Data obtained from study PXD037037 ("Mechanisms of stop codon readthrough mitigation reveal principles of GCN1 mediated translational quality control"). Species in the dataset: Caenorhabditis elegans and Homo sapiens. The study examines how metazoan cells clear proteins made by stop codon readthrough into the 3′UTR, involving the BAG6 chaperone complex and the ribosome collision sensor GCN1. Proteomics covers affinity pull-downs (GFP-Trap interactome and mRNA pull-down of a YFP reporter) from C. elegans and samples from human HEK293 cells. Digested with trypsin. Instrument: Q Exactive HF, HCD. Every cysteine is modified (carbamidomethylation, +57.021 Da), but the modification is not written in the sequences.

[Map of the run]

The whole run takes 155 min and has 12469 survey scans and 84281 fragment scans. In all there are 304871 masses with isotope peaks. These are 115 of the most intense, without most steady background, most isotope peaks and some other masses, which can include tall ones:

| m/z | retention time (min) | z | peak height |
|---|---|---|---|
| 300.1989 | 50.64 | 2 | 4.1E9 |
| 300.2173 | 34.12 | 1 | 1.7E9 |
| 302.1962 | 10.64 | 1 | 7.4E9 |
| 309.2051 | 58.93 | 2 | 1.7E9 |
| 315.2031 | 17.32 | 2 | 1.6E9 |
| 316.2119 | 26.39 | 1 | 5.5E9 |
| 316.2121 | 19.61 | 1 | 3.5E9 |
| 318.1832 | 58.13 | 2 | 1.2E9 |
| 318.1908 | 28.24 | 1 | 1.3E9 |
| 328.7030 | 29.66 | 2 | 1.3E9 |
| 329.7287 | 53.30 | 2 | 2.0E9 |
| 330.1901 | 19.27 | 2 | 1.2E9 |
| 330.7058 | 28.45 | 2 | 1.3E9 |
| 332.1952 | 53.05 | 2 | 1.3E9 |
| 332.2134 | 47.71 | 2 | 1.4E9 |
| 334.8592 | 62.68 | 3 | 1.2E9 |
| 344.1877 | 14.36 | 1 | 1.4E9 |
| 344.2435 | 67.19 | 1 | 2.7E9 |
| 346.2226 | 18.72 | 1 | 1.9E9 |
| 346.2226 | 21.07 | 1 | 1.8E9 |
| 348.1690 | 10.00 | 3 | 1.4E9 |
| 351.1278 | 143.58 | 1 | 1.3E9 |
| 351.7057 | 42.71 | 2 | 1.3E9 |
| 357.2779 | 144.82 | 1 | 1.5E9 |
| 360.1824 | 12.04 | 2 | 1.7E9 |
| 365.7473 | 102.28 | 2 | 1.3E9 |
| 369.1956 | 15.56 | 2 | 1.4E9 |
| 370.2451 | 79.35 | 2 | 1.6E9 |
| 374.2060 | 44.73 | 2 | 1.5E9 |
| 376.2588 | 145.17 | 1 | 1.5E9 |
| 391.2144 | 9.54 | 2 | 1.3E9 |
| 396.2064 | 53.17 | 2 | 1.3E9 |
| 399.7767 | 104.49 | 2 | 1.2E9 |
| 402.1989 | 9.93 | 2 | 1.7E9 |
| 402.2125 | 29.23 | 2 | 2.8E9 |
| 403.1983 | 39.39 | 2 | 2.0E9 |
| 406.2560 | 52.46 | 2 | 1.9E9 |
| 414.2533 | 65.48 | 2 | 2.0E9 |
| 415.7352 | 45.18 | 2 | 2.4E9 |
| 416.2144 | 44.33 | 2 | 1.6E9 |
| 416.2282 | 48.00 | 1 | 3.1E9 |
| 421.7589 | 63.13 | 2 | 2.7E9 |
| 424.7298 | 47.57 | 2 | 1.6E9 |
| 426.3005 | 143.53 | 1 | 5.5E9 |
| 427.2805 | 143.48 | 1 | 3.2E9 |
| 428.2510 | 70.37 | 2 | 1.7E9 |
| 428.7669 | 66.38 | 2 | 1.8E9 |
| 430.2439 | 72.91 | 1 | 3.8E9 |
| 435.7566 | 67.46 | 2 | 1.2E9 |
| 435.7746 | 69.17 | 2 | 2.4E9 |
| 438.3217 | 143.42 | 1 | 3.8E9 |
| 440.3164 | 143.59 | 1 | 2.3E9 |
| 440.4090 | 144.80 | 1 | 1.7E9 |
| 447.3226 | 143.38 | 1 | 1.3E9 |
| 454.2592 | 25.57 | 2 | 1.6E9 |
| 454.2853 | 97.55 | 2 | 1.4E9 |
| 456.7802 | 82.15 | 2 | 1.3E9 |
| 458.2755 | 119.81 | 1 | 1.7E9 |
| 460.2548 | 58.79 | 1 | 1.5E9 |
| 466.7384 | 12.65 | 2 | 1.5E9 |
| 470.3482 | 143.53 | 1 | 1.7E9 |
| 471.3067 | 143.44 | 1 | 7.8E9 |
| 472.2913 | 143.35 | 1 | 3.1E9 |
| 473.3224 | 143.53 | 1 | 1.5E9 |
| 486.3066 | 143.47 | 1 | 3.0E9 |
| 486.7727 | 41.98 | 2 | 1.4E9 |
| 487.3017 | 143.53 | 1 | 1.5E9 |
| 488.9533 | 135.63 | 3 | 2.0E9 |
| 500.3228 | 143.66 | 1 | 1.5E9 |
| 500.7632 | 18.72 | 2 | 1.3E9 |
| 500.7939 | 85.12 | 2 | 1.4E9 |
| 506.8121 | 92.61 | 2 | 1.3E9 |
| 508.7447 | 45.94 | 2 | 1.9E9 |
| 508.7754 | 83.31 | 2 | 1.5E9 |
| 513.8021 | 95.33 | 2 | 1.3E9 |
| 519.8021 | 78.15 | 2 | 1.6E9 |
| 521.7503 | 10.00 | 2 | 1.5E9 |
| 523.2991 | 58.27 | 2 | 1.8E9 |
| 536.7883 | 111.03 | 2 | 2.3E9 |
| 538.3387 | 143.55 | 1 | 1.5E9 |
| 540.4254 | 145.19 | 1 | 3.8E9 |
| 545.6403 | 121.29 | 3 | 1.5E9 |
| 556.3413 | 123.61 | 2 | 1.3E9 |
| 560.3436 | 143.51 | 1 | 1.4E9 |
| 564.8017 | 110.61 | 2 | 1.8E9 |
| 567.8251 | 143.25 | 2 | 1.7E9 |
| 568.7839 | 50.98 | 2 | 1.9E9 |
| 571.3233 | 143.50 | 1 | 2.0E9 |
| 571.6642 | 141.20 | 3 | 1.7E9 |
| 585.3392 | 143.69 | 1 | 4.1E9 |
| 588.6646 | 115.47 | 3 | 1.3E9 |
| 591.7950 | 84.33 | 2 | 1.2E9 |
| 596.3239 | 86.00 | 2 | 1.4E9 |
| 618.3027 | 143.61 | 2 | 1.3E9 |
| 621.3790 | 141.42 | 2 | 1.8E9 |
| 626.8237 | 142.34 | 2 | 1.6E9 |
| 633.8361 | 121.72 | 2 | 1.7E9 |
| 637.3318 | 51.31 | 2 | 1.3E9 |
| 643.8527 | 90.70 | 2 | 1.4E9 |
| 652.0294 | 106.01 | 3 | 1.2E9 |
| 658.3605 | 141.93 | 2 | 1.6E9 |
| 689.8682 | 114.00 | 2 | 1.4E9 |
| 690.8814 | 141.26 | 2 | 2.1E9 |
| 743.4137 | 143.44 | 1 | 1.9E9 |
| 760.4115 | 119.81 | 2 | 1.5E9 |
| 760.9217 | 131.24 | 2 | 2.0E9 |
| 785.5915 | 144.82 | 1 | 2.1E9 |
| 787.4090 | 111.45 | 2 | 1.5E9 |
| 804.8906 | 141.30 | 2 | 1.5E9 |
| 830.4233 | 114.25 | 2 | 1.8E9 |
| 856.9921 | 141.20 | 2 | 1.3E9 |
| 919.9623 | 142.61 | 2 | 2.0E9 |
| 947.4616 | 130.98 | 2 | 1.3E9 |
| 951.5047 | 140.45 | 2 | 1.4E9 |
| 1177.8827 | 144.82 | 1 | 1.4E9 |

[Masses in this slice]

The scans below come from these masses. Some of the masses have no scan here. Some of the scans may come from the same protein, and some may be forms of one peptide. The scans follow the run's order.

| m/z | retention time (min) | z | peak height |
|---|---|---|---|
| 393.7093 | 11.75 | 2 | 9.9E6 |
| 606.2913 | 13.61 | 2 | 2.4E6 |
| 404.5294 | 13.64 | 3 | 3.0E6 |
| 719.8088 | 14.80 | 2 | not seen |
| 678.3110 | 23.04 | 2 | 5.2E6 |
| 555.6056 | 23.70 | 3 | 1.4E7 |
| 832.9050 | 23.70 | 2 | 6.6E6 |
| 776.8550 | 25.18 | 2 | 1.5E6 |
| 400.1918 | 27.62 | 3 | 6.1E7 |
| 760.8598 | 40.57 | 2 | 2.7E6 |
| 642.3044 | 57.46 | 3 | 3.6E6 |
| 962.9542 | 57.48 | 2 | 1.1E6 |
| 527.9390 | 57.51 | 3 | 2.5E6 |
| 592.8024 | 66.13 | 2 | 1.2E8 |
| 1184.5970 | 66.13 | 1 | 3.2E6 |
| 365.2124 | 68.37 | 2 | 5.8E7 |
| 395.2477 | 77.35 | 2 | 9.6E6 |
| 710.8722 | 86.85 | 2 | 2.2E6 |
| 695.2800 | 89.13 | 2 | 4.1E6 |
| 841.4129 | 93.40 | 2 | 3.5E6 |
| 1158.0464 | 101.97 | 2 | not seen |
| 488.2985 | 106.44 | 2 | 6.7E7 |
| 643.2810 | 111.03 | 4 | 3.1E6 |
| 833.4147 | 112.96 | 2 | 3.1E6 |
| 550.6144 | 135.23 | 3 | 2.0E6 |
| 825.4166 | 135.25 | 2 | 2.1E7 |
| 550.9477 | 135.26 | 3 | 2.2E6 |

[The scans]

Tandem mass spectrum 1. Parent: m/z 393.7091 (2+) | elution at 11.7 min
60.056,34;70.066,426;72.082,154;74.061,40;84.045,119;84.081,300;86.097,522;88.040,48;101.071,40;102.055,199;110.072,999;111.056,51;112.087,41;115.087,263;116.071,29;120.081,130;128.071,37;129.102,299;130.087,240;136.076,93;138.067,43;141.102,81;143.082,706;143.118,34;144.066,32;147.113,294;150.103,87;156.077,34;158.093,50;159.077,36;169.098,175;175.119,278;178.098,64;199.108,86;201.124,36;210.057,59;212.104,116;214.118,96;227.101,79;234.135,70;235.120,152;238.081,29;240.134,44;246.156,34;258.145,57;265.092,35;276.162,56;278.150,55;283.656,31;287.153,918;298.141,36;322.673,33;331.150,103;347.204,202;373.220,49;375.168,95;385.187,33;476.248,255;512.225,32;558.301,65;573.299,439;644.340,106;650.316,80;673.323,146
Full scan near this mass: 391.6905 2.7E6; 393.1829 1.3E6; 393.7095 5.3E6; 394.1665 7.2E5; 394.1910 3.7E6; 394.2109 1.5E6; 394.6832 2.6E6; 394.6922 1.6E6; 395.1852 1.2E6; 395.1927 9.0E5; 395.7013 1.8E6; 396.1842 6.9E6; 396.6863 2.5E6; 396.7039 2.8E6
Fragment matches: 175.119 [y1 +R], 347.204 [y3 +AT], 476.248 [y4 +E], 573.299 [y5 +P], 287.153 [y5 2+], 644.340 [y6 +A], 322.673 [y6 2+], 143.082 [b2 +AA], 214.118 [b3 +A], 158.093 [y1-NH3], 278.150 [y5-H2O 2+], 115.087 [a2], 141.102 [internal-AP-CO], 169.098 [internal-AP], 199.108 [internal-PE-CO], 227.101 [internal-PE], 240.134 [internal-AAP], 298.141 [internal-APE], 70.066 [imm(P)], 74.061 [imm(T)], 84.045 [imm(E-H2O)], 102.055 [imm(E)], 112.087 [imm(R-NH3)]
Sequence: AAAPEATR
How sure: very strong

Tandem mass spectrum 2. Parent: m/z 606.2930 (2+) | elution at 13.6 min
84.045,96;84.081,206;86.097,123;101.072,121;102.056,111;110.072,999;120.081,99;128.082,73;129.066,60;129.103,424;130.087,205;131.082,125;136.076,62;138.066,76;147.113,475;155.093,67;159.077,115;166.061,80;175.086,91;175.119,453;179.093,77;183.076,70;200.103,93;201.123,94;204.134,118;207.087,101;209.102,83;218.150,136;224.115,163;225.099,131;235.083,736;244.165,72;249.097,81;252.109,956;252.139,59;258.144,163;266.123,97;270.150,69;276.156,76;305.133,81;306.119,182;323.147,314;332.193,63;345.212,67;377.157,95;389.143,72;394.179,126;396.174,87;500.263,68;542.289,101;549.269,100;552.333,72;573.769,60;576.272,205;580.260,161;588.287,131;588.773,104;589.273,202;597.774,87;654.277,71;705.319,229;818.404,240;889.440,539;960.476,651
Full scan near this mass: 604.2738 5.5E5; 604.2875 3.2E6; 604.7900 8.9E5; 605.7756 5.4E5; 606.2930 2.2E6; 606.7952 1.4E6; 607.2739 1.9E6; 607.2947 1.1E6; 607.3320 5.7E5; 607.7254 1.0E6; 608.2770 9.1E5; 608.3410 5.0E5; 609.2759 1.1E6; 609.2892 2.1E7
Fragment matches: 175.119 [y1 +R], 576.272 [y5], 705.319 [y6 +E], 818.404 [y7 +I], 889.440 [y8 +A], 960.476 [y9 +A], 549.269 [y10 2+ +H], 252.109 [b2 +NH], 323.147 [b3 +A], 394.179 [b4 +A], 235.083 [b2-NH3], 305.133 [b3-H2O], 306.119 [b3-NH3], 377.157 [b4-NH3], 224.115 [a2], 597.774 [prec-NH3 2+], 200.103 [internal-AQ], 209.102 [internal-HA], 84.045 [imm(E-H2O)], 86.097 [imm(L/I)], 101.072 [imm(Q)], 102.056 [imm(E)], 110.072 [imm(H)]
Sequence: NHAAIEAQSDR
How sure: very strong

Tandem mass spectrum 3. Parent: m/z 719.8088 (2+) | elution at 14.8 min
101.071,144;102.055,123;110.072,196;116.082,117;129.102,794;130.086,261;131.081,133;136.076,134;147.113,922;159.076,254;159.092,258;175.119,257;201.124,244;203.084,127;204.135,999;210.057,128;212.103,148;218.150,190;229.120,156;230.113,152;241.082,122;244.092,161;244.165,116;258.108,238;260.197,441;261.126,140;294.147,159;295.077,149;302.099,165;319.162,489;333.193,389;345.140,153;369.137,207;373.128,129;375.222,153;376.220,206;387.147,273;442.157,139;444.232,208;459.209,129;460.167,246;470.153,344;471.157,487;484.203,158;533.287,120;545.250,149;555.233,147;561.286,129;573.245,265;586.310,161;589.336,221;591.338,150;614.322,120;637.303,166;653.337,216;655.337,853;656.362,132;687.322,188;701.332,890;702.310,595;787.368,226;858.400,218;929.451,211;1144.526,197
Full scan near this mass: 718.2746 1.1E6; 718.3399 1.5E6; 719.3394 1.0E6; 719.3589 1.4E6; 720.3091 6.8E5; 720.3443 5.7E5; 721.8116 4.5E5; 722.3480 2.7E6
Fragment matches: 175.119 [y1 +R], 787.368 [y8], 858.400 [y9 +A], 929.451 [y10 +A], 1144.526 [y12 +SQ], 295.077 [b2 +M(ox)M(ox)], 101.071 [imm(Q)], 102.055 [imm(E)]
Sequence: M(ox)M(ox)SQAAGGSNEAPR
How sure: strong

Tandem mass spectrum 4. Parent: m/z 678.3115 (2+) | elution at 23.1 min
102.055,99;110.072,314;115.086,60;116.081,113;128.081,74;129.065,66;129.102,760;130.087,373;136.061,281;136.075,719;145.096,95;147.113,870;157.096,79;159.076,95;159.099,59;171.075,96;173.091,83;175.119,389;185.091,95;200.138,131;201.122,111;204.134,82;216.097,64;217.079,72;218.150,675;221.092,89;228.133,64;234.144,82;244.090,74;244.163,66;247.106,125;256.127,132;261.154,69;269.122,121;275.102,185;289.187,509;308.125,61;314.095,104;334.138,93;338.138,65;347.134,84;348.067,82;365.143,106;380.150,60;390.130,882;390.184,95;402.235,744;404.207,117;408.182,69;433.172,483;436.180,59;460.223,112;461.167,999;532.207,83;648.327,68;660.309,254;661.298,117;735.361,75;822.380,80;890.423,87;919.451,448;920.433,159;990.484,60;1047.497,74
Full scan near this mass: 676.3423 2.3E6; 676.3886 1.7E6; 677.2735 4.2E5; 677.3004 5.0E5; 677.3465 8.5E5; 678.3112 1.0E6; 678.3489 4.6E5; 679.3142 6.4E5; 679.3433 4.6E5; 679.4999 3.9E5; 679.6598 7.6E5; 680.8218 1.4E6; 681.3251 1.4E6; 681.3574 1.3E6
Fragment matches: 147.113 [y1 +K], 218.150 [y2 +A], 648.327 [y7], 735.361 [y8 +S], 822.380 [y9 +S], 919.451 [y10 +P], 460.223 [y10 2+], 990.484 [y11 +A], 1047.497 [y12 +G], 308.125 [b3 +SGY], 365.143 [b4 +G], 436.180 [b5 +A], 129.102 [y1-H2O], 130.087 [y1-NH3], 200.138 [y2-H2O], 201.122 [y2-NH3], 347.134 [b4-H2O], 408.182 [a5], 216.097 [internal-SAG], 256.127 [internal-APS], 136.075 [imm(Y)]
Sequence: SGYGAPSSAGSSQAK at M+1
How sure: strong

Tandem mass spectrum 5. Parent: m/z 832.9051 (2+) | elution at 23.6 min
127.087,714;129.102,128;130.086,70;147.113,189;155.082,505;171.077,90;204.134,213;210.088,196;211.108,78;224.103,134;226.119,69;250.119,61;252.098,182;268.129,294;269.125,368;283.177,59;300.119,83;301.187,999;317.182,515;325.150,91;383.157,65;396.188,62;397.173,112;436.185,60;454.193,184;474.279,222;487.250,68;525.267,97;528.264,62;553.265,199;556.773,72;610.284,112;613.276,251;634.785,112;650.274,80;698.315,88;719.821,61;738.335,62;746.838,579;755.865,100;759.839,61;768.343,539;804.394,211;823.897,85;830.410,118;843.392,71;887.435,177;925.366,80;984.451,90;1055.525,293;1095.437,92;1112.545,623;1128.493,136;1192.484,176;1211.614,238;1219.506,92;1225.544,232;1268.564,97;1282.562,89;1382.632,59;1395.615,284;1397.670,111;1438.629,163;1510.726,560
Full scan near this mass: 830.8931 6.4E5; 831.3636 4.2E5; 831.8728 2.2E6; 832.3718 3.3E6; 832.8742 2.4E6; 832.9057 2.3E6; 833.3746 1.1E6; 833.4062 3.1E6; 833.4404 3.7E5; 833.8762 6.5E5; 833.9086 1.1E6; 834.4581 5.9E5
Fragment matches: 147.113 [y1 +K], 474.279 [y4 +NGR], 830.410 [y8], 887.435 [y9 +G], 1055.525 [y11 +PA], 528.264 [y11 2+], 1112.545 [y12 +G], 556.773 [y12 2+], 1211.614 [y13 +V], 1397.670 [y15 +GE], 1510.726 [y16 +P(ox)], 755.865 [y16 2+], 804.394 [y17 2+ +P], 155.082 [b2 +GP], 268.129 [b3 +P(ox)], 325.150 [b4 +G], 454.193 [b5 +E], 553.265 [b6 +V], 610.284 [b7 +G], 129.102 [y1-H2O], 130.086 [y1-NH3], 250.119 [b3-H2O], 436.185 [b5-H2O], 127.087 [a2], 525.267 [a6], 823.897 [prec-H2O 2+], 171.077 [internal-P(ox)G], 211.108 [internal-PP(ox)], 226.119 [internal-GPA], 300.119 [internal-P(ox)GE], 397.173 [internal-PP(ox)GE]
Sequence: GPP(ox)GEVGPAGPSGDNGRK
How sure: strong

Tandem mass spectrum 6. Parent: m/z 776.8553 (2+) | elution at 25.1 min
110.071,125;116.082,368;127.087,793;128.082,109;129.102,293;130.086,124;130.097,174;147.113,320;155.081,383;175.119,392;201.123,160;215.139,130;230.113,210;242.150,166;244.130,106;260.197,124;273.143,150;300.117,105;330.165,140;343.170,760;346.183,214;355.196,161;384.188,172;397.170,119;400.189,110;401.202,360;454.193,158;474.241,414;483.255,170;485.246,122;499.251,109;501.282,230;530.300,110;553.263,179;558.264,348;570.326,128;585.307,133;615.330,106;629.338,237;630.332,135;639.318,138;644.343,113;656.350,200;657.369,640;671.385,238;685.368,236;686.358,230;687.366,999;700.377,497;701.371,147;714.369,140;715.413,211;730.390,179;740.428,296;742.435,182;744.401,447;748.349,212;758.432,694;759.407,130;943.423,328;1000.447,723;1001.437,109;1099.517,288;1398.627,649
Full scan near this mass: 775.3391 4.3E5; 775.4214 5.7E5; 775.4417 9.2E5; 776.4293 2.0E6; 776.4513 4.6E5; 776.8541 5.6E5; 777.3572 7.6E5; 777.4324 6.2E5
Fragment matches: 175.119 [y1 +R], 346.183 [y3 +NG], 943.423 [y10], 1000.447 [y11 +G], 1099.517 [y12 +V], 1398.627 [y15 +P(ox)GE], 748.349 [y16 2+ +P], 155.081 [b2 +GP], 454.193 [b5 +P(ox)GE], 553.263 [b6 +V], 127.087 [a2], 300.117 [internal-P(ox)GE], 397.170 [internal-PP(ox)GE]
Sequence: GPP(ox)GEVGP(ox)AGPSGDNGR
How sure: very weak
Other possibilities: GPP(ox)GEVGPAGP(ox)SGDNGR, very weak
Same sequence; the site is what is uncertain.

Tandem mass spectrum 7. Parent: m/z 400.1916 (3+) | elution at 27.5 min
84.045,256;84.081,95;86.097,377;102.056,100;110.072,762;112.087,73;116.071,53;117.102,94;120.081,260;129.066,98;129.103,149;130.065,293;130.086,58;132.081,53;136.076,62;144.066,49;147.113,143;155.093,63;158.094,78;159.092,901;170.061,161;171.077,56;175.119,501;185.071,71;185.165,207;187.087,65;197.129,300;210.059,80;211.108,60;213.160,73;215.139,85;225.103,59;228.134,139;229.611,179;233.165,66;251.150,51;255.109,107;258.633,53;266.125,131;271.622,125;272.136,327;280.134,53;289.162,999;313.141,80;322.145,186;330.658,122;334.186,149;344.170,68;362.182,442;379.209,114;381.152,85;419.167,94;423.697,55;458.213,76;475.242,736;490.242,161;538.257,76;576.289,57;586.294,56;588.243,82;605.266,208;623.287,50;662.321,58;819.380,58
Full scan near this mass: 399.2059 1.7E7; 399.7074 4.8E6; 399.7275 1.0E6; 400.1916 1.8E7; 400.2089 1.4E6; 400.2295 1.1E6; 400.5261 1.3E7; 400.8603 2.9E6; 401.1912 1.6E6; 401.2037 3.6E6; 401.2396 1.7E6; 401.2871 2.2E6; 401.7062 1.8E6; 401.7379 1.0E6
Fragment matches: 175.119 [y1 +R], 289.162 [y2 +N], 475.242 [y3 +W], 576.289 [y4 +T], 819.380 [y6 +QD], 158.094 [y1-NH3], 272.136 [y2-NH3], 458.213 [y3-NH3], 229.611 [y3-NH3 2+], 280.134 [y4-NH3 2+], 362.182 [b3-H2O], 490.242 [b4-H2O], 605.266 [b5-H2O], 102.056 [a1], 215.139 [a2], 251.150 [internal-IH], 266.125 [internal-HQ], 379.209 [internal-IHQ], 381.152 [internal-HQD], 84.045 [imm(E-H2O)], 86.097 [imm(L/I)], 110.072 [imm(H)], 112.087 [imm(R-NH3)], 159.092 [imm(W)]
Sequence: EIHQDTWNR
How sure: very strong

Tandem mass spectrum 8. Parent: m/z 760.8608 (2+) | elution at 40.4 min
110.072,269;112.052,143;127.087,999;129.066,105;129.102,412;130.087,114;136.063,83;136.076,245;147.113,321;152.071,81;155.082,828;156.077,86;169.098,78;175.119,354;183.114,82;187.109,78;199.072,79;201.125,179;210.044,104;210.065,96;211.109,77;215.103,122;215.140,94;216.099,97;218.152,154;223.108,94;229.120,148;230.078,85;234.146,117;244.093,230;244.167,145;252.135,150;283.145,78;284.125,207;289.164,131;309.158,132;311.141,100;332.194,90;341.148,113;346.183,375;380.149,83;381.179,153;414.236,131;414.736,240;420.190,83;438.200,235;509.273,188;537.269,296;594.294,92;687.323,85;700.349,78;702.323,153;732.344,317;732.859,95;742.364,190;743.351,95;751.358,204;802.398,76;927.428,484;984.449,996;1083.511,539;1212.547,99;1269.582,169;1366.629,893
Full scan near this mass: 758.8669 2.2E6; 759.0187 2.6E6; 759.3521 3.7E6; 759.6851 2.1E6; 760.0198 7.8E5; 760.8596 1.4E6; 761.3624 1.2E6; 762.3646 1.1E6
Against scan 5, the neutral mass is about 144.09 Da lighter. Recurring here: scan 5's b2. Moved by the same mass, divided by the ion's charge: scan 5's y16 to 1366.629 (y15 here), y17 2+ to 732.344 (y16 2+ here).
Fragment matches: 175.119 [y1 +R], 346.183 [y3 +NG], 702.323 [y7], 927.428 [y10 +PAG], 984.449 [y11 +G], 1083.511 [y12 +V], 1212.547 [y13 +E], 1269.582 [y14 +G], 1366.629 [y15 +P], 732.344 [y16 2+ +P], 155.082 [b2 +GP], 252.135 [b3 +P], 309.158 [b4 +G], 438.200 [b5 +E], 537.269 [b6 +V], 594.294 [b7 +G], 420.190 [b5-H2O], 127.087 [a2], 509.273 [a6], 129.066 [internal-AG], 169.098 [internal-PA], 201.125 [internal-EV-CO], 211.109 [internal-EV-H2O], 229.120 [internal-EV], 230.078 [internal-DN], 284.125 [internal-PGE], 381.179 [internal-PPGE]
Sequence: GPPGEVGPAGPSGDNGR
How sure: very strong

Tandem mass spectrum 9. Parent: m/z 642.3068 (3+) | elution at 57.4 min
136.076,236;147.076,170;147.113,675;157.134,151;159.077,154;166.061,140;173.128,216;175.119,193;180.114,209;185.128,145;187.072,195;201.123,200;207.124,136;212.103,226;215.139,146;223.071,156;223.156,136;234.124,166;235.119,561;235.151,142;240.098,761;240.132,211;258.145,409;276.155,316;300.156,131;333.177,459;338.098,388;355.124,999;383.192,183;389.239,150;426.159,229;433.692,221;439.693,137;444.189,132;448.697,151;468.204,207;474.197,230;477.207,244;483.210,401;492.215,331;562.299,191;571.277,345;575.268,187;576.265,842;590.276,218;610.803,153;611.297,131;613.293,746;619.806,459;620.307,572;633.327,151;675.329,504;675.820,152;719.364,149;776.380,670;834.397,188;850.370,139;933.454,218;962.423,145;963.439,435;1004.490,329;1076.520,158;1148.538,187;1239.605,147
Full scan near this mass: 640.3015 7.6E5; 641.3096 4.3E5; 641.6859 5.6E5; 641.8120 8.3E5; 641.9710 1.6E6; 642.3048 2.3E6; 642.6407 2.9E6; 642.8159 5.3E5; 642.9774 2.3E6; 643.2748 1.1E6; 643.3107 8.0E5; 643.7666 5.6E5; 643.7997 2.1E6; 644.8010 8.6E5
Fragment matches: 147.113 [y1 +K], 276.155 [y2 +E], 389.239 [y3 +I], 933.454 [y8], 1004.490 [y9 +A], 571.277 [y10 2+ +H], 619.806 [y11 2+ +P], 776.380 [y14 2+ +ALE], 258.145 [y2-H2O], 610.803 [y11-H2O 2+], 611.297 [y11-NH3 2+], 240.098 [b2-H2O], 355.124 [b3-H2O], 426.159 [b4-H2O], 300.156 [internal-DAL], 620.307 [y11 2+ isotope]
Sequence: EQDALEPHATDEQAIEK at M+1
How sure: very strong

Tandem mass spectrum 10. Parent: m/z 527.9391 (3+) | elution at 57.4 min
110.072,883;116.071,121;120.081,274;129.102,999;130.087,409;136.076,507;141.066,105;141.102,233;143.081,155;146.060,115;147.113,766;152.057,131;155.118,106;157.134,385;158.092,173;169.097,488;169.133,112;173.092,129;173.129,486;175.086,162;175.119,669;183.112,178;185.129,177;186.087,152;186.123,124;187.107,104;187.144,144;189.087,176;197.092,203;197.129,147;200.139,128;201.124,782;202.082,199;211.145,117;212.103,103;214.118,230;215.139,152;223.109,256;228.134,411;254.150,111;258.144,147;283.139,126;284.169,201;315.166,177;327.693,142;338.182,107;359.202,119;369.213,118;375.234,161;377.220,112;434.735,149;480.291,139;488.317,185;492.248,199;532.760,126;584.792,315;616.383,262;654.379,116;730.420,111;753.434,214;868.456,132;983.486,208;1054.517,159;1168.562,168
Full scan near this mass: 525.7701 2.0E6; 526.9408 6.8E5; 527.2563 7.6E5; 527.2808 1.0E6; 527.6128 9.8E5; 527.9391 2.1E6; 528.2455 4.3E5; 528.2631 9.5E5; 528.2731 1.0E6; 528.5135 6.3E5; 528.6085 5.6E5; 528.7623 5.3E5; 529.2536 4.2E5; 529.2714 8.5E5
Fragment matches: 175.119 [y1 +R], 375.234 [y3 +TV], 488.317 [y4 +L], 616.383 [y5 +Q], 753.434 [y6 +H], 377.220 [y6 2+], 868.456 [y7 +D], 434.735 [y7 2+], 983.486 [y8 +D], 492.248 [y8 2+], 1054.517 [y9 +A], 1168.562 [y10 +N], 584.792 [y10 2+], 214.118 [b2 +VN], 158.092 [y1-NH3], 197.092 [b2-NH3], 283.139 [b3-H2O], 186.123 [a2], 315.166 [internal-NSI], 110.072 [imm(H)]
Sequence: VNSINADDHQLTVR
How sure: very strong

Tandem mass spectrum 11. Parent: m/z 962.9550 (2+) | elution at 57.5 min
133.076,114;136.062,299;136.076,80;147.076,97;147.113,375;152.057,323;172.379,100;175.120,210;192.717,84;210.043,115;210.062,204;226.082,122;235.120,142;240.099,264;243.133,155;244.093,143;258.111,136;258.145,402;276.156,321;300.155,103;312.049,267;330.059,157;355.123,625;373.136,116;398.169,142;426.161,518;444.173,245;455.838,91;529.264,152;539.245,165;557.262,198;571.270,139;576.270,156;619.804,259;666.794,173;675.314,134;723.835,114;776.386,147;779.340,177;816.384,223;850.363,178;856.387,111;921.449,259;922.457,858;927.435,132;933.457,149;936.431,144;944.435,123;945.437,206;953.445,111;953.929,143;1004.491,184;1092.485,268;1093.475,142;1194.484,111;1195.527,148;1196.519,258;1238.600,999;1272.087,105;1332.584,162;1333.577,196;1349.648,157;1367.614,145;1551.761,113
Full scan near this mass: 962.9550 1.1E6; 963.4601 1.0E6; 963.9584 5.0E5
Fragment matches: 147.113 [y1 +K], 276.156 [y2 +E], 933.457 [y8], 1004.491 [y9 +A], 571.270 [y10 2+ +H], 1238.600 [y11 +P], 619.804 [y11 2+], 1551.761 [y14 +ALE], 776.386 [y14 2+], 258.111 [b2 +EQ], 373.136 [b3 +D], 444.173 [b4 +A], 557.262 [b5 +L], 1092.485 [b10], 258.145 [y2-H2O], 1349.648 [y12-H2O], 675.314 [y12-H2O 2+], 240.099 [b2-H2O], 355.123 [b3-H2O], 426.161 [b4-H2O], 539.245 [b5-H2O], 529.264 [a5], 953.445 [prec-H2O 2+], 953.929 [prec-NH3 2+], 235.120 [internal-PH], 243.133 [internal-LE], 244.093 [internal-QD], 300.155 [internal-DAL]
Sequence: EQDALEPHATDEQAIEK at M+1
How sure: very strong

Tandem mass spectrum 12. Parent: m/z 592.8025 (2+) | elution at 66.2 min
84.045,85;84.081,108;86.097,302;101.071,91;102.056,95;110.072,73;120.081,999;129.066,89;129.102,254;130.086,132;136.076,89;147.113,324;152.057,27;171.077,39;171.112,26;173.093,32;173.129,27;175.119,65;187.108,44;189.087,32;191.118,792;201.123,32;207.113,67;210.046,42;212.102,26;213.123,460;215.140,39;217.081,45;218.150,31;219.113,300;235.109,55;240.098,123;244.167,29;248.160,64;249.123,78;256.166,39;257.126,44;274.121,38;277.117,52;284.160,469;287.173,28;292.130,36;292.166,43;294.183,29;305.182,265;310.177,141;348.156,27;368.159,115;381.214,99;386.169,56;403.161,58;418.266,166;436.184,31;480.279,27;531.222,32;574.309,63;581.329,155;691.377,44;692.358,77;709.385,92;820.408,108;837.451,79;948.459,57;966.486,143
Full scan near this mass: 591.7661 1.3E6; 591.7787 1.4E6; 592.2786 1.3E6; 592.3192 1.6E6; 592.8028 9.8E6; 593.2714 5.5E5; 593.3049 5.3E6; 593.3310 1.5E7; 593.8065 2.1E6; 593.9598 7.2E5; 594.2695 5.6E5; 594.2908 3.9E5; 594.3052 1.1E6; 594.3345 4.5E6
Fragment matches: 147.113 [y1 +K], 248.160 [y2 +T], 305.182 [y3 +G], 418.266 [y4 +L], 581.329 [y5 +Y], 709.385 [y6 +Q], 837.451 [y7 +Q], 966.486 [y8 +E], 219.113 [b2 +AF], 348.156 [b3 +E], 129.102 [y1-H2O], 130.086 [y1-NH3], 287.173 [y3-H2O], 691.377 [y6-H2O], 692.358 [y6-NH3], 191.118 [a2], 171.112 [internal-LG], 249.123 [internal-FE-CO], 257.126 [internal-QQ], 277.117 [internal-FE], 292.130 [internal-QY], 368.159 [internal-EQQ-H2O], 386.169 [internal-EQQ], 84.045 [imm(E-H2O)], 84.081 [imm(K-NH3)], 86.097 [imm(L/I)], 101.071 [imm(Q)], 102.056 [imm(E)], 120.081 [imm(F)], 136.076 [imm(Y)]
Sequence: AFEQQYLGTK
How sure: very strong

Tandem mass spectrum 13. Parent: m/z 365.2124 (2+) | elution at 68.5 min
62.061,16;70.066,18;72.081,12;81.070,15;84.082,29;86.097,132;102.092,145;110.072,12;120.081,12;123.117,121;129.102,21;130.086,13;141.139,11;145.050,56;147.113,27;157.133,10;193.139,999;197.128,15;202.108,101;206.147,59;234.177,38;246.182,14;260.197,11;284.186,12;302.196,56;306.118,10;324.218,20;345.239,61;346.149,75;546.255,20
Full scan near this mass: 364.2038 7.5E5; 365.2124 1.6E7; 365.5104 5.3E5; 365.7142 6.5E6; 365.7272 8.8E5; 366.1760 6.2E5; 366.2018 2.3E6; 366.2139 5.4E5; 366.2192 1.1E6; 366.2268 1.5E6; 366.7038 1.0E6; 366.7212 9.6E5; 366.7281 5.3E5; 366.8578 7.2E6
Fragment matches: none
Sequence: no reliable match

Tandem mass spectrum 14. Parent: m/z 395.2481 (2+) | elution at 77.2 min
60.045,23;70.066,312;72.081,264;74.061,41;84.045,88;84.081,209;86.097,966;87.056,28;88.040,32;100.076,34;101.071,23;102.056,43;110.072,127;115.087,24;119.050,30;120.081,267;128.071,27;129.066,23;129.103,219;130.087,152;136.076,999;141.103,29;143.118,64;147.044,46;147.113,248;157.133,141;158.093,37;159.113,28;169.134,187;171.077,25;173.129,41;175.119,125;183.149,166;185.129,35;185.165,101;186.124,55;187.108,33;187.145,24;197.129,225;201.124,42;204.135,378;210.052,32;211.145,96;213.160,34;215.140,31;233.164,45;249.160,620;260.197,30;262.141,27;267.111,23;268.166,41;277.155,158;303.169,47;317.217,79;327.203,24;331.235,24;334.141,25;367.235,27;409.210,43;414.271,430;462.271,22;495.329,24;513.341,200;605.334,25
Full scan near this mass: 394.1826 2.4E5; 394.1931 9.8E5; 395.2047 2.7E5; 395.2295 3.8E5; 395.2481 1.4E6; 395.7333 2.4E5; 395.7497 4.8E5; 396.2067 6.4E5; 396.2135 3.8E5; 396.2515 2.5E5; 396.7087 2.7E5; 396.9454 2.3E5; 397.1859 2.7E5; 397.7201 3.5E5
Fragment matches: 147.113 [y1 +K], 260.197 [y2 +I], 414.271 [y4 +GP], 513.341 [y5 +V], 277.155 [b2 +YI], 129.103 [y1-H2O], 130.087 [y1-NH3], 249.160 [a2], 183.149 [internal-PI-CO], 185.165 [internal-IV-CO], 211.145 [internal-PI], 213.160 [internal-IV], 268.166 [internal-GPI], 367.235 [internal-IVGP], 70.066 [imm(P)], 72.081 [imm(V)], 84.081 [imm(K-NH3)], 86.097 [imm(L/I)], 136.076 [imm(Y)]
Sequence: YIVGPIK
How sure: strong

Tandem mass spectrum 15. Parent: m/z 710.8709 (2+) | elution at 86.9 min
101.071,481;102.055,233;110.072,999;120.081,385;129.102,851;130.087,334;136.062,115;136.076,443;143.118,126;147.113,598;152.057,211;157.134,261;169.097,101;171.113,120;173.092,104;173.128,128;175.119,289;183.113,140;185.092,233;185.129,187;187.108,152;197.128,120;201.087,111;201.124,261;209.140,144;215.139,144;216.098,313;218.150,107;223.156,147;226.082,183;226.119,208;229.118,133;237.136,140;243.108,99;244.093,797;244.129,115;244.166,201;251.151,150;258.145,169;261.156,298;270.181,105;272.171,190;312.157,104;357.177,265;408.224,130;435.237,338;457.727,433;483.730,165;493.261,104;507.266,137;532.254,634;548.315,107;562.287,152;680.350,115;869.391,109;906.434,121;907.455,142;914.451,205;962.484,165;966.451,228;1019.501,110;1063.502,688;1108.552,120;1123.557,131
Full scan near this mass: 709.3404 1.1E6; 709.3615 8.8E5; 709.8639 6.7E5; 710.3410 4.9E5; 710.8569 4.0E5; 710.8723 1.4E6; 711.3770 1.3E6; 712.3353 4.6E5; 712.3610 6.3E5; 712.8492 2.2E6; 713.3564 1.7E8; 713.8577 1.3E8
Fragment matches: 147.113 [y1 +K], 261.156 [y2 +N], 408.224 [y3 +F], 1123.557 [y9], 562.287 [y9 2+], 185.092 [b2 +(ac)-AA], 435.237 [b4 +IH], 548.315 [b5 +I], 914.451 [b8 +NHD], 457.727 [b8 2+], 507.266 [b9 2+ +V], 129.102 [y1-H2O], 130.087 [y1-NH3], 244.129 [y2-NH3], 270.181 [a3], 110.072 [imm(H)], 120.081 [imm(F)]
Sequence: (ac)-AAIHINHDVFNK
How sure: very strong

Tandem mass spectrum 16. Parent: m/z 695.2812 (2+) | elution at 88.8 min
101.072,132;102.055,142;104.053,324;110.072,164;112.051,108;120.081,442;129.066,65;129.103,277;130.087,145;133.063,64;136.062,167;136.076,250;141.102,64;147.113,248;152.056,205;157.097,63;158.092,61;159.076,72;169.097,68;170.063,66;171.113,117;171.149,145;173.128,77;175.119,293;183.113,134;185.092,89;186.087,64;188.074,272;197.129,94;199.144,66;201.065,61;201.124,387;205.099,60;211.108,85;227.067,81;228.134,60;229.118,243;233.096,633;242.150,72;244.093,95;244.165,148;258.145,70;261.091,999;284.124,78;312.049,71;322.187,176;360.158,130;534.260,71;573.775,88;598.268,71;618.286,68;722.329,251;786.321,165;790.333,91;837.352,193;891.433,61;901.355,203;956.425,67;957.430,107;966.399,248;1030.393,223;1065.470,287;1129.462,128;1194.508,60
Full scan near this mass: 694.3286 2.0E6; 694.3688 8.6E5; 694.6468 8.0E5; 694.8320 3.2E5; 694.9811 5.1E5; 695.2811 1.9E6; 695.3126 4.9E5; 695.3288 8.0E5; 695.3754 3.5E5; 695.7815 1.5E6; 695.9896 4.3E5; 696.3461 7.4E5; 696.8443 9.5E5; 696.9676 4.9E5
Fragment matches: 175.119 [y1 +R], 322.187 [y2 +F], 598.268 [y4 +M(ox)E], 786.321 [y6 +GM], 901.355 [y7 +D], 1030.393 [y8 +E], 1129.462 [y9 +V], 261.091 [b2 +ME], 360.158 [b3 +V], 158.092 [y1-NH3], 722.329 [y6-CH4SO], 837.352 [y7-CH4SO], 966.399 [y8-CH4SO], 1065.470 [y9-CH4SO], 1194.508 [y10-CH4SO], 233.096 [a2], 102.055 [imm(E)], 104.053 [imm(M)], 120.081 [imm(F)]
Sequence: MEVEDGMM(ox)EFR
How sure: strong
Other possibilities: MEVEDGM(ox)MEFR, very weak
Same sequence; the site is what is uncertain.

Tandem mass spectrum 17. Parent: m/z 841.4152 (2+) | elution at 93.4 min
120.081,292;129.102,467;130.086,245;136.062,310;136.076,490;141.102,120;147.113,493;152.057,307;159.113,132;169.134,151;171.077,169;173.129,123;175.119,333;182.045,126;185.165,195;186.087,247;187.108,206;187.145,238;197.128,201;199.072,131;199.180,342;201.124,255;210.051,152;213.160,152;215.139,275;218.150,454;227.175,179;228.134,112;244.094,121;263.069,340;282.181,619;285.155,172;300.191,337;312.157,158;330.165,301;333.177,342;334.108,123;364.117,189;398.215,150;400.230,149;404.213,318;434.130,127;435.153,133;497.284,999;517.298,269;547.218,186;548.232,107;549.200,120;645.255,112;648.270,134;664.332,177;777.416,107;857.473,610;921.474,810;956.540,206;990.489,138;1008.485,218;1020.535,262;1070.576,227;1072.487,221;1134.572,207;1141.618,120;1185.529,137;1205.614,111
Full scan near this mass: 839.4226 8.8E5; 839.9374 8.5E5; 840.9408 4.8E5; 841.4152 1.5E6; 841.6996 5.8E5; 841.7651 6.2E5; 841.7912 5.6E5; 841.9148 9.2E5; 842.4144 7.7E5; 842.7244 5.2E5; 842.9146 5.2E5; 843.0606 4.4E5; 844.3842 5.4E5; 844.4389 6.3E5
Fragment matches: 147.113 [y1 +K], 218.150 [y2 +A], 333.177 [y3 +D], 404.213 [y4 +A], 517.298 [y5 +I], 664.332 [y6 +M(ox)], 777.416 [y7 +L], 921.474 [y9 +GS], 1020.535 [y10 +V], 1134.572 [y11 +N], 1205.614 [y12 +A], 215.139 [b2 +IT], 330.165 [b3 +D], 548.232 [b5 +M(ox)A], 129.102 [y1-H2O], 130.086 [y1-NH3], 201.124 [y2-NH3], 857.473 [y9-CH4SO], 956.540 [y10-CH4SO], 1070.576 [y11-CH4SO], 1141.618 [y12-CH4SO], 197.128 [b2-H2O], 312.157 [b3-H2O], 645.255 [b6-NH3], 187.145 [a2], 285.155 [internal-ANV], 334.108 [internal-DM(ox)A], 364.117 [internal-TDM(ox)], 435.153 [internal-TDM(ox)A]
Sequence: ITDM(ox)ANVGSLM(ox)IADAK
How sure: very strong

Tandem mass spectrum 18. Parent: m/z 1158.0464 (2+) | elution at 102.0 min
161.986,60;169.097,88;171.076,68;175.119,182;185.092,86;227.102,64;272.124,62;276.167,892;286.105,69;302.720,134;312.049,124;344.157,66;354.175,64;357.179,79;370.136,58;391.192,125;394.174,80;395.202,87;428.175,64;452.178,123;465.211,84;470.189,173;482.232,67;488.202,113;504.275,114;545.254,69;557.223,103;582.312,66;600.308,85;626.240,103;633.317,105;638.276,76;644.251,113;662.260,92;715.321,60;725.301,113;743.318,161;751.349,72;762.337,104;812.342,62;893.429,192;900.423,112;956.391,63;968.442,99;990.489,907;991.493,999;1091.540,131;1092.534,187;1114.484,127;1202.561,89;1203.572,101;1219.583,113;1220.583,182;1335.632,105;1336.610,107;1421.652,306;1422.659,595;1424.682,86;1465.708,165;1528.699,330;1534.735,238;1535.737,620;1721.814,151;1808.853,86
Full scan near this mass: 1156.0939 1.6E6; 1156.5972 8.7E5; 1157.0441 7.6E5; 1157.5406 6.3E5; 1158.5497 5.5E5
Fragment matches: 175.119 [y1 +R], 276.167 [y2 +T], 391.192 [y3 +D], 504.275 [y4 +I], 633.317 [y5 +E], 893.429 [y7 +PY], 990.489 [y8 +P], 1091.540 [y9 +T], 1219.583 [y10 +Q], 1421.652 [y12 +SD], 1534.735 [y13 +I], 1092.534 [y20 2+], 1202.561 [y10-NH3], 286.105 [b3-H2O], 488.202 [b5-H2O], 662.260 [b7-H2O], 991.493 [y8 isotope], 1203.572 [y10-NH3 isotope], 1220.583 [y10 isotope], 1422.659 [y12 isotope], 1535.737 [y13 isotope]
Sequence: ESSTTSSVISDQTPPYEIDTR at M+2
How sure: moderate
Other possibilities: ESSTTSSVISDQ(deam)TPPYEIDTR at M+1, very weak
The extra dalton could be deamidation or an isotope peak.

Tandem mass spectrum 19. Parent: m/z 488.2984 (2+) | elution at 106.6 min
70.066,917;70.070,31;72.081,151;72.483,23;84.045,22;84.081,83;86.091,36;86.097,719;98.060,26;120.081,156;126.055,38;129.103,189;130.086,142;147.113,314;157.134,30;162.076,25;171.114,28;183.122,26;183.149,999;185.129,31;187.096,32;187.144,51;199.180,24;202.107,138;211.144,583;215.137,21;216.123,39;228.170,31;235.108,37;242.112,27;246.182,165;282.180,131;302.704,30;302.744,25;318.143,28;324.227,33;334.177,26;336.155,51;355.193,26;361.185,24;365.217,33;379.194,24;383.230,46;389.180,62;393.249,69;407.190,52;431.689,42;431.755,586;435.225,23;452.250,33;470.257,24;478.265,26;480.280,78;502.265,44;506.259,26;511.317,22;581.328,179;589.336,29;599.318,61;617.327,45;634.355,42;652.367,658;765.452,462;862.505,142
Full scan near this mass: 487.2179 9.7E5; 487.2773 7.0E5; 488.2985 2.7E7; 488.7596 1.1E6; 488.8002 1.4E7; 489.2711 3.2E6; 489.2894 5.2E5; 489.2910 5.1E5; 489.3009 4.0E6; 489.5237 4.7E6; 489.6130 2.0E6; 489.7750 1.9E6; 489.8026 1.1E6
Fragment matches: 147.113 [y1 +K], 652.367 [y5], 765.452 [y6 +I], 383.230 [y6 2+], 862.505 [y7 +P], 431.755 [y7 2+], 211.144 [b2 +LP], 324.227 [b3 +I], 129.103 [y1-H2O], 130.086 [y1-NH3], 634.355 [y5-H2O], 183.149 [a2], 407.190 [internal-DKY], 506.259 [internal-VDKY], 70.066 [imm(P)], 72.081 [imm(V)], 84.081 [imm(K-NH3)], 86.097 [imm(L/I)]
Sequence: LPIVDKYK
How sure: very weak

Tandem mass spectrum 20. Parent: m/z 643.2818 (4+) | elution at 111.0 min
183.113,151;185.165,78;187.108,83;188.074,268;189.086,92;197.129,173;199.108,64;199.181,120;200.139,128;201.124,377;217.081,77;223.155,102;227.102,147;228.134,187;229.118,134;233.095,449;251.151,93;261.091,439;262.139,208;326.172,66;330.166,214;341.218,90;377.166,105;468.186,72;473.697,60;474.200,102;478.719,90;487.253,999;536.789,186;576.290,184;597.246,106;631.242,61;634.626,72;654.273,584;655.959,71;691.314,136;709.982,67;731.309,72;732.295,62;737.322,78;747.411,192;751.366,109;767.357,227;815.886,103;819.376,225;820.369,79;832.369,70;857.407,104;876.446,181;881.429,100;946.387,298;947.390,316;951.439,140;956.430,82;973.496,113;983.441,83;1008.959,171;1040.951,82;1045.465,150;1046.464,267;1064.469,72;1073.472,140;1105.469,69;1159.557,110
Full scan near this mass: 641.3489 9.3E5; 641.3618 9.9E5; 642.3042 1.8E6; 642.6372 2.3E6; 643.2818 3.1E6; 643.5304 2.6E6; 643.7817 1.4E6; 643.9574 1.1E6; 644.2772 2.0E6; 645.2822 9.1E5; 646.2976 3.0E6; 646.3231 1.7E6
Fragment matches: 576.290 [y4], 691.314 [y5 +D], 819.376 [y6 +Q], 956.430 [y7 +H], 478.719 [y7 2+], 751.366 [y11 2+], 815.886 [y12 2+ +E], 983.441 [y15 2+ +GMM(ox)], 655.959 [y15 3+], 1040.951 [y16 2+ +D], 1105.469 [y17 2+ +E], 737.322 [y17 3+], 261.091 [b2 +ME], 951.439 [y15-CH4SO 2+], 1073.472 [y17-CH4SO 2+], 233.095 [a2]
Sequence: MEVEDGMM(ox)EFREIHQDTWNR at M+1
How sure: weak
Other possibilities: MEVEDGM(ox)MEFREIHQDTWNR at M+1, weak
Same sequence; the site is what is uncertain.

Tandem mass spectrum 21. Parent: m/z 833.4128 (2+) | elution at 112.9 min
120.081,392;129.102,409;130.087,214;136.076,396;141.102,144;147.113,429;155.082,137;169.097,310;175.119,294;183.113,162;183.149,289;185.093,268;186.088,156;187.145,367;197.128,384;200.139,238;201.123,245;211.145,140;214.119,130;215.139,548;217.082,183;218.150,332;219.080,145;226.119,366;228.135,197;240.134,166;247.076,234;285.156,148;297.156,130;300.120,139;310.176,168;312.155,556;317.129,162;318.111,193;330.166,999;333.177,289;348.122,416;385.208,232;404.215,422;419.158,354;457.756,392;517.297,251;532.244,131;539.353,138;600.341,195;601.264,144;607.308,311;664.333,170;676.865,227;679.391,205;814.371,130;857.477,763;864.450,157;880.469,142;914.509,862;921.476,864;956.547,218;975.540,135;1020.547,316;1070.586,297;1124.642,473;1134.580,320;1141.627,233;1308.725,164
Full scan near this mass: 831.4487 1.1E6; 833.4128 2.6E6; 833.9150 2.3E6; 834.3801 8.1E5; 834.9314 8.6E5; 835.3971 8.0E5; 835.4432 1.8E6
Against scan 17, this peptide measures about 16.00 Da lighter. The peaks in common include scan 17's y2, y3, y4, y5, y6, y9, y10 and y11.
Fragment matches: 147.113 [y1 +K], 218.150 [y2 +A], 333.177 [y3 +D], 404.215 [y4 +A], 517.297 [y5 +I], 664.333 [y6 +M(ox)], 864.450 [y8 +SL], 921.476 [y9 +G], 1020.547 [y10 +V], 1134.580 [y11 +N], 215.139 [b2 +IT], 330.166 [b3 +D], 532.244 [b5 +MA], 129.102 [y1-H2O], 130.087 [y1-NH3], 200.139 [y2-H2O], 201.123 [y2-NH3], 857.477 [y9-CH4SO], 956.547 [y10-CH4SO], 1070.586 [y11-CH4SO], 1141.627 [y12-CH4SO], 197.128 [b2-H2O], 312.155 [b3-H2O], 187.145 [a2], 285.156 [internal-ANV], 317.129 [internal-MAN], 318.111 [internal-DMA], 348.122 [internal-TDM], 419.158 [internal-TDMA]
Sequence: ITDMANVGSLM(ox)IADAK
How sure: very strong

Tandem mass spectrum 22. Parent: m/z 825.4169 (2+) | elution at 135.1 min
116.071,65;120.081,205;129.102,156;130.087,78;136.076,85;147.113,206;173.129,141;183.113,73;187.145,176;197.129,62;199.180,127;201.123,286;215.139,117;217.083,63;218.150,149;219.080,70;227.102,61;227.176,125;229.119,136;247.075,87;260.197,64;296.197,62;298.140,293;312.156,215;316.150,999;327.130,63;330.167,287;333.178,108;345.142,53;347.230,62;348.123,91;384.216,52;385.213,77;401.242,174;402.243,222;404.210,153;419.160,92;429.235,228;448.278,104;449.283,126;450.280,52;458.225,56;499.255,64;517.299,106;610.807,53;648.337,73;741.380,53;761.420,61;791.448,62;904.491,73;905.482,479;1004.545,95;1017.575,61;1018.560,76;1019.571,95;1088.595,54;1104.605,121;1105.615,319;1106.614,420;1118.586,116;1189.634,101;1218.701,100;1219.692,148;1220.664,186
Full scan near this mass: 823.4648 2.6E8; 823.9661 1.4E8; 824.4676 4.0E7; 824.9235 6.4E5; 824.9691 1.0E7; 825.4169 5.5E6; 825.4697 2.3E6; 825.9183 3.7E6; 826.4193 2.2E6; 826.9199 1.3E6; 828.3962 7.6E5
Against scan 21, the neutral mass is about 15.99 Da lighter. Recurring here: scan 21's b2, b3, y1, y2, y3, y4 and y5. Moved by the same mass: that scan's y6 to 648.337, y9 to 905.482, y10 to 1004.545, y11 to 1118.586.
Fragment matches: 147.113 [y1 +K], 218.150 [y2 +A], 333.178 [y3 +D], 404.210 [y4 +A], 517.299 [y5 +I], 648.337 [y6 +M], 761.420 [y7 +L], 905.482 [y9 +GS], 1004.545 [y10 +V], 1118.586 [y11 +N], 1189.634 [y12 +A], 215.139 [b2 +IT], 330.167 [b3 +D], 129.102 [y1-H2O], 130.087 [y1-NH3], 201.123 [y2-NH3], 316.150 [y3-NH3], 197.129 [b2-H2O], 312.156 [b3-H2O], 187.145 [a2], 217.083 [internal-TD], 219.080 [internal-DM-CO], 247.075 [internal-DM], 348.123 [internal-TDM], 419.160 [internal-TDMA]
Sequence: ITDMANVGSLMIADAK
How sure: very strong

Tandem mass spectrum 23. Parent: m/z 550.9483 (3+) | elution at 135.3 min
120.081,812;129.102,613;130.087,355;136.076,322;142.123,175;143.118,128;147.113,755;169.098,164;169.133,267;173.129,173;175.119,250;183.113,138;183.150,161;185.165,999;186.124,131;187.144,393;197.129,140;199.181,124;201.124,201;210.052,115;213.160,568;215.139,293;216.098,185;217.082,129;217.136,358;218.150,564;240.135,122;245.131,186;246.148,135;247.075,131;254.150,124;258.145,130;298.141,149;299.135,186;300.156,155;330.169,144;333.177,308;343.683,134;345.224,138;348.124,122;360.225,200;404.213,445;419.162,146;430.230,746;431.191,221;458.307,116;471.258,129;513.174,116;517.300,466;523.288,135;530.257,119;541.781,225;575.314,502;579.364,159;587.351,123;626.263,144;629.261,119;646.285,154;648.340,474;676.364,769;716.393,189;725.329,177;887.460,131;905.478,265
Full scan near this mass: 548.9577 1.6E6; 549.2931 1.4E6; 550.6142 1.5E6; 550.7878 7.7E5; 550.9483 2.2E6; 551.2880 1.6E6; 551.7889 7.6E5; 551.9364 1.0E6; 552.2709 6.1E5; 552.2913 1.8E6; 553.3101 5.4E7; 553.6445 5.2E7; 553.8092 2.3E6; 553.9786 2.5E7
Fragment matches: 147.113 [y1 +K], 218.150 [y2 +A], 333.177 [y3 +D], 404.213 [y4 +A], 517.300 [y5 +I], 648.340 [y6 +M], 905.478 [y9 +GSL], 215.139 [b2 +IT], 330.169 [b3 +D], 646.285 [b6 +MAN], 129.102 [y1-H2O], 130.087 [y1-NH3], 201.124 [y2-NH3], 887.460 [y9-H2O], 197.129 [b2-H2O], 629.261 [b6-NH3], 187.144 [a2], 240.135 [internal-GSL-H2O], 258.145 [internal-GSL], 300.156 [internal-IAD], 348.124 [internal-TDM], 419.162 [internal-TDMA]
Sequence: ITDMANVGSLMIADAK at M+1
How sure: very strong

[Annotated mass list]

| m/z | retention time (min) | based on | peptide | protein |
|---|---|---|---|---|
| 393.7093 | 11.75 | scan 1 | AAAPEATR | rpa-1 |
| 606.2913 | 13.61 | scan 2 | NHAAIEAQSDR | mask-1 |
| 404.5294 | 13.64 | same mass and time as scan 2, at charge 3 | NHAAIEAQSDR | mask-1 |
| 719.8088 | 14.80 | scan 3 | M(ox)M(ox)SQAAGGSNEAPR | rpa-1 |
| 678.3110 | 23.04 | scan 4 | SGYGAPSSAGSSQAK at M+1 | mask-1 |
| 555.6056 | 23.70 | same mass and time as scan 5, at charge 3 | GPP(ox)GEVGPAGPSGDNGRK | col-140 |
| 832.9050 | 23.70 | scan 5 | GPP(ox)GEVGPAGPSGDNGRK | col-140 |
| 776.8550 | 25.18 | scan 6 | GPP(ox)GEVGP(ox)AGPSGDNGR (only a guess) | col-140, if the peptide is right |
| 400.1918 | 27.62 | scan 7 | EIHQDTWNR | col-140 |
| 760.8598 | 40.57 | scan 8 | GPPGEVGPAGPSGDNGR | col-140 |
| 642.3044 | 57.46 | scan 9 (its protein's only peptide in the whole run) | EQDALEPHATDEQAIEK at M+1 | Uncharacterized protein (Q9NLC7) (rests on one peptide) |
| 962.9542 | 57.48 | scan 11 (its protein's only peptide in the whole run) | EQDALEPHATDEQAIEK at M+1 | Uncharacterized protein (Q9NLC7) (rests on one peptide) |
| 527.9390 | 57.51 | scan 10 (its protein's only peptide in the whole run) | VNSINADDHQLTVR | perm-5 (rests on one peptide) |
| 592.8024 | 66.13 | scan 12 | AFEQQYLGTK | vha-10 |
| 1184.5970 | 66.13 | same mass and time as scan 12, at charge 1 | AFEQQYLGTK | vha-10 |
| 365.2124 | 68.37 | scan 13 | unassigned | - |
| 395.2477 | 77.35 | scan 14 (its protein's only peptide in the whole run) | YIVGPIK | Cysteine proteinase (Q9XXQ7) (rests on one peptide) |
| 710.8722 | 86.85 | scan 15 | (ac)-AAIHINHDVFNK | rpa-1 |
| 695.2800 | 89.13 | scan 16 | MEVEDGMM(ox)EFR (site uncertain) | col-140 |
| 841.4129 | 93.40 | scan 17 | ITDM(ox)ANVGSLM(ox)IADAK | lmtr-5 |
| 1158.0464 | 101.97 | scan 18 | ESSTTSSVISDQTPPYEIDTR at M+2 (uncertain) | mask-1 |
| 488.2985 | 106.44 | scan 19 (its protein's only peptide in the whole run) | LPIVDKYK (only a guess) | GSPT2 (or a close relative), if the peptide is right (rests on one peptide) |
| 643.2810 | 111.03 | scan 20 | MEVEDGMM(ox)EFREIHQDTWNR at M+1 (site uncertain) | col-140 |
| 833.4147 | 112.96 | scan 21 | ITDMANVGSLM(ox)IADAK | lmtr-5 |
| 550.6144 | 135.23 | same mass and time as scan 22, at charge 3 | ITDMANVGSLMIADAK | lmtr-5 |
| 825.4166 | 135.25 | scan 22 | ITDMANVGSLMIADAK | lmtr-5 |
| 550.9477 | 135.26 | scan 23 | ITDMANVGSLMIADAK at M+1 | lmtr-5 |

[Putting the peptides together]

- Scans 1, 3 and 15: 3 peptides of Probable replication factor A 73 kDa subunit (rpa-1, Q19537). These scans cover residues 2-13, 197-204 and 466-479 of its 655 residues.
- Scans 2, 4 and 18: 3 peptides of Ankyrin repeat and KH domain-containing protein mask-1 (mask-1, Q21920). These scans cover residues 1290-1300 and 1770-1805 of its 2620 residues.
- Scans 5, 7, 8, 16 and 20: 5 peptides of Nematode cuticle collagen N-terminal domain-containing protein (col-140, Q19813). These scans cover residues 35-54 and 154-171 of its 289 residues. Scan 6 may belong here too.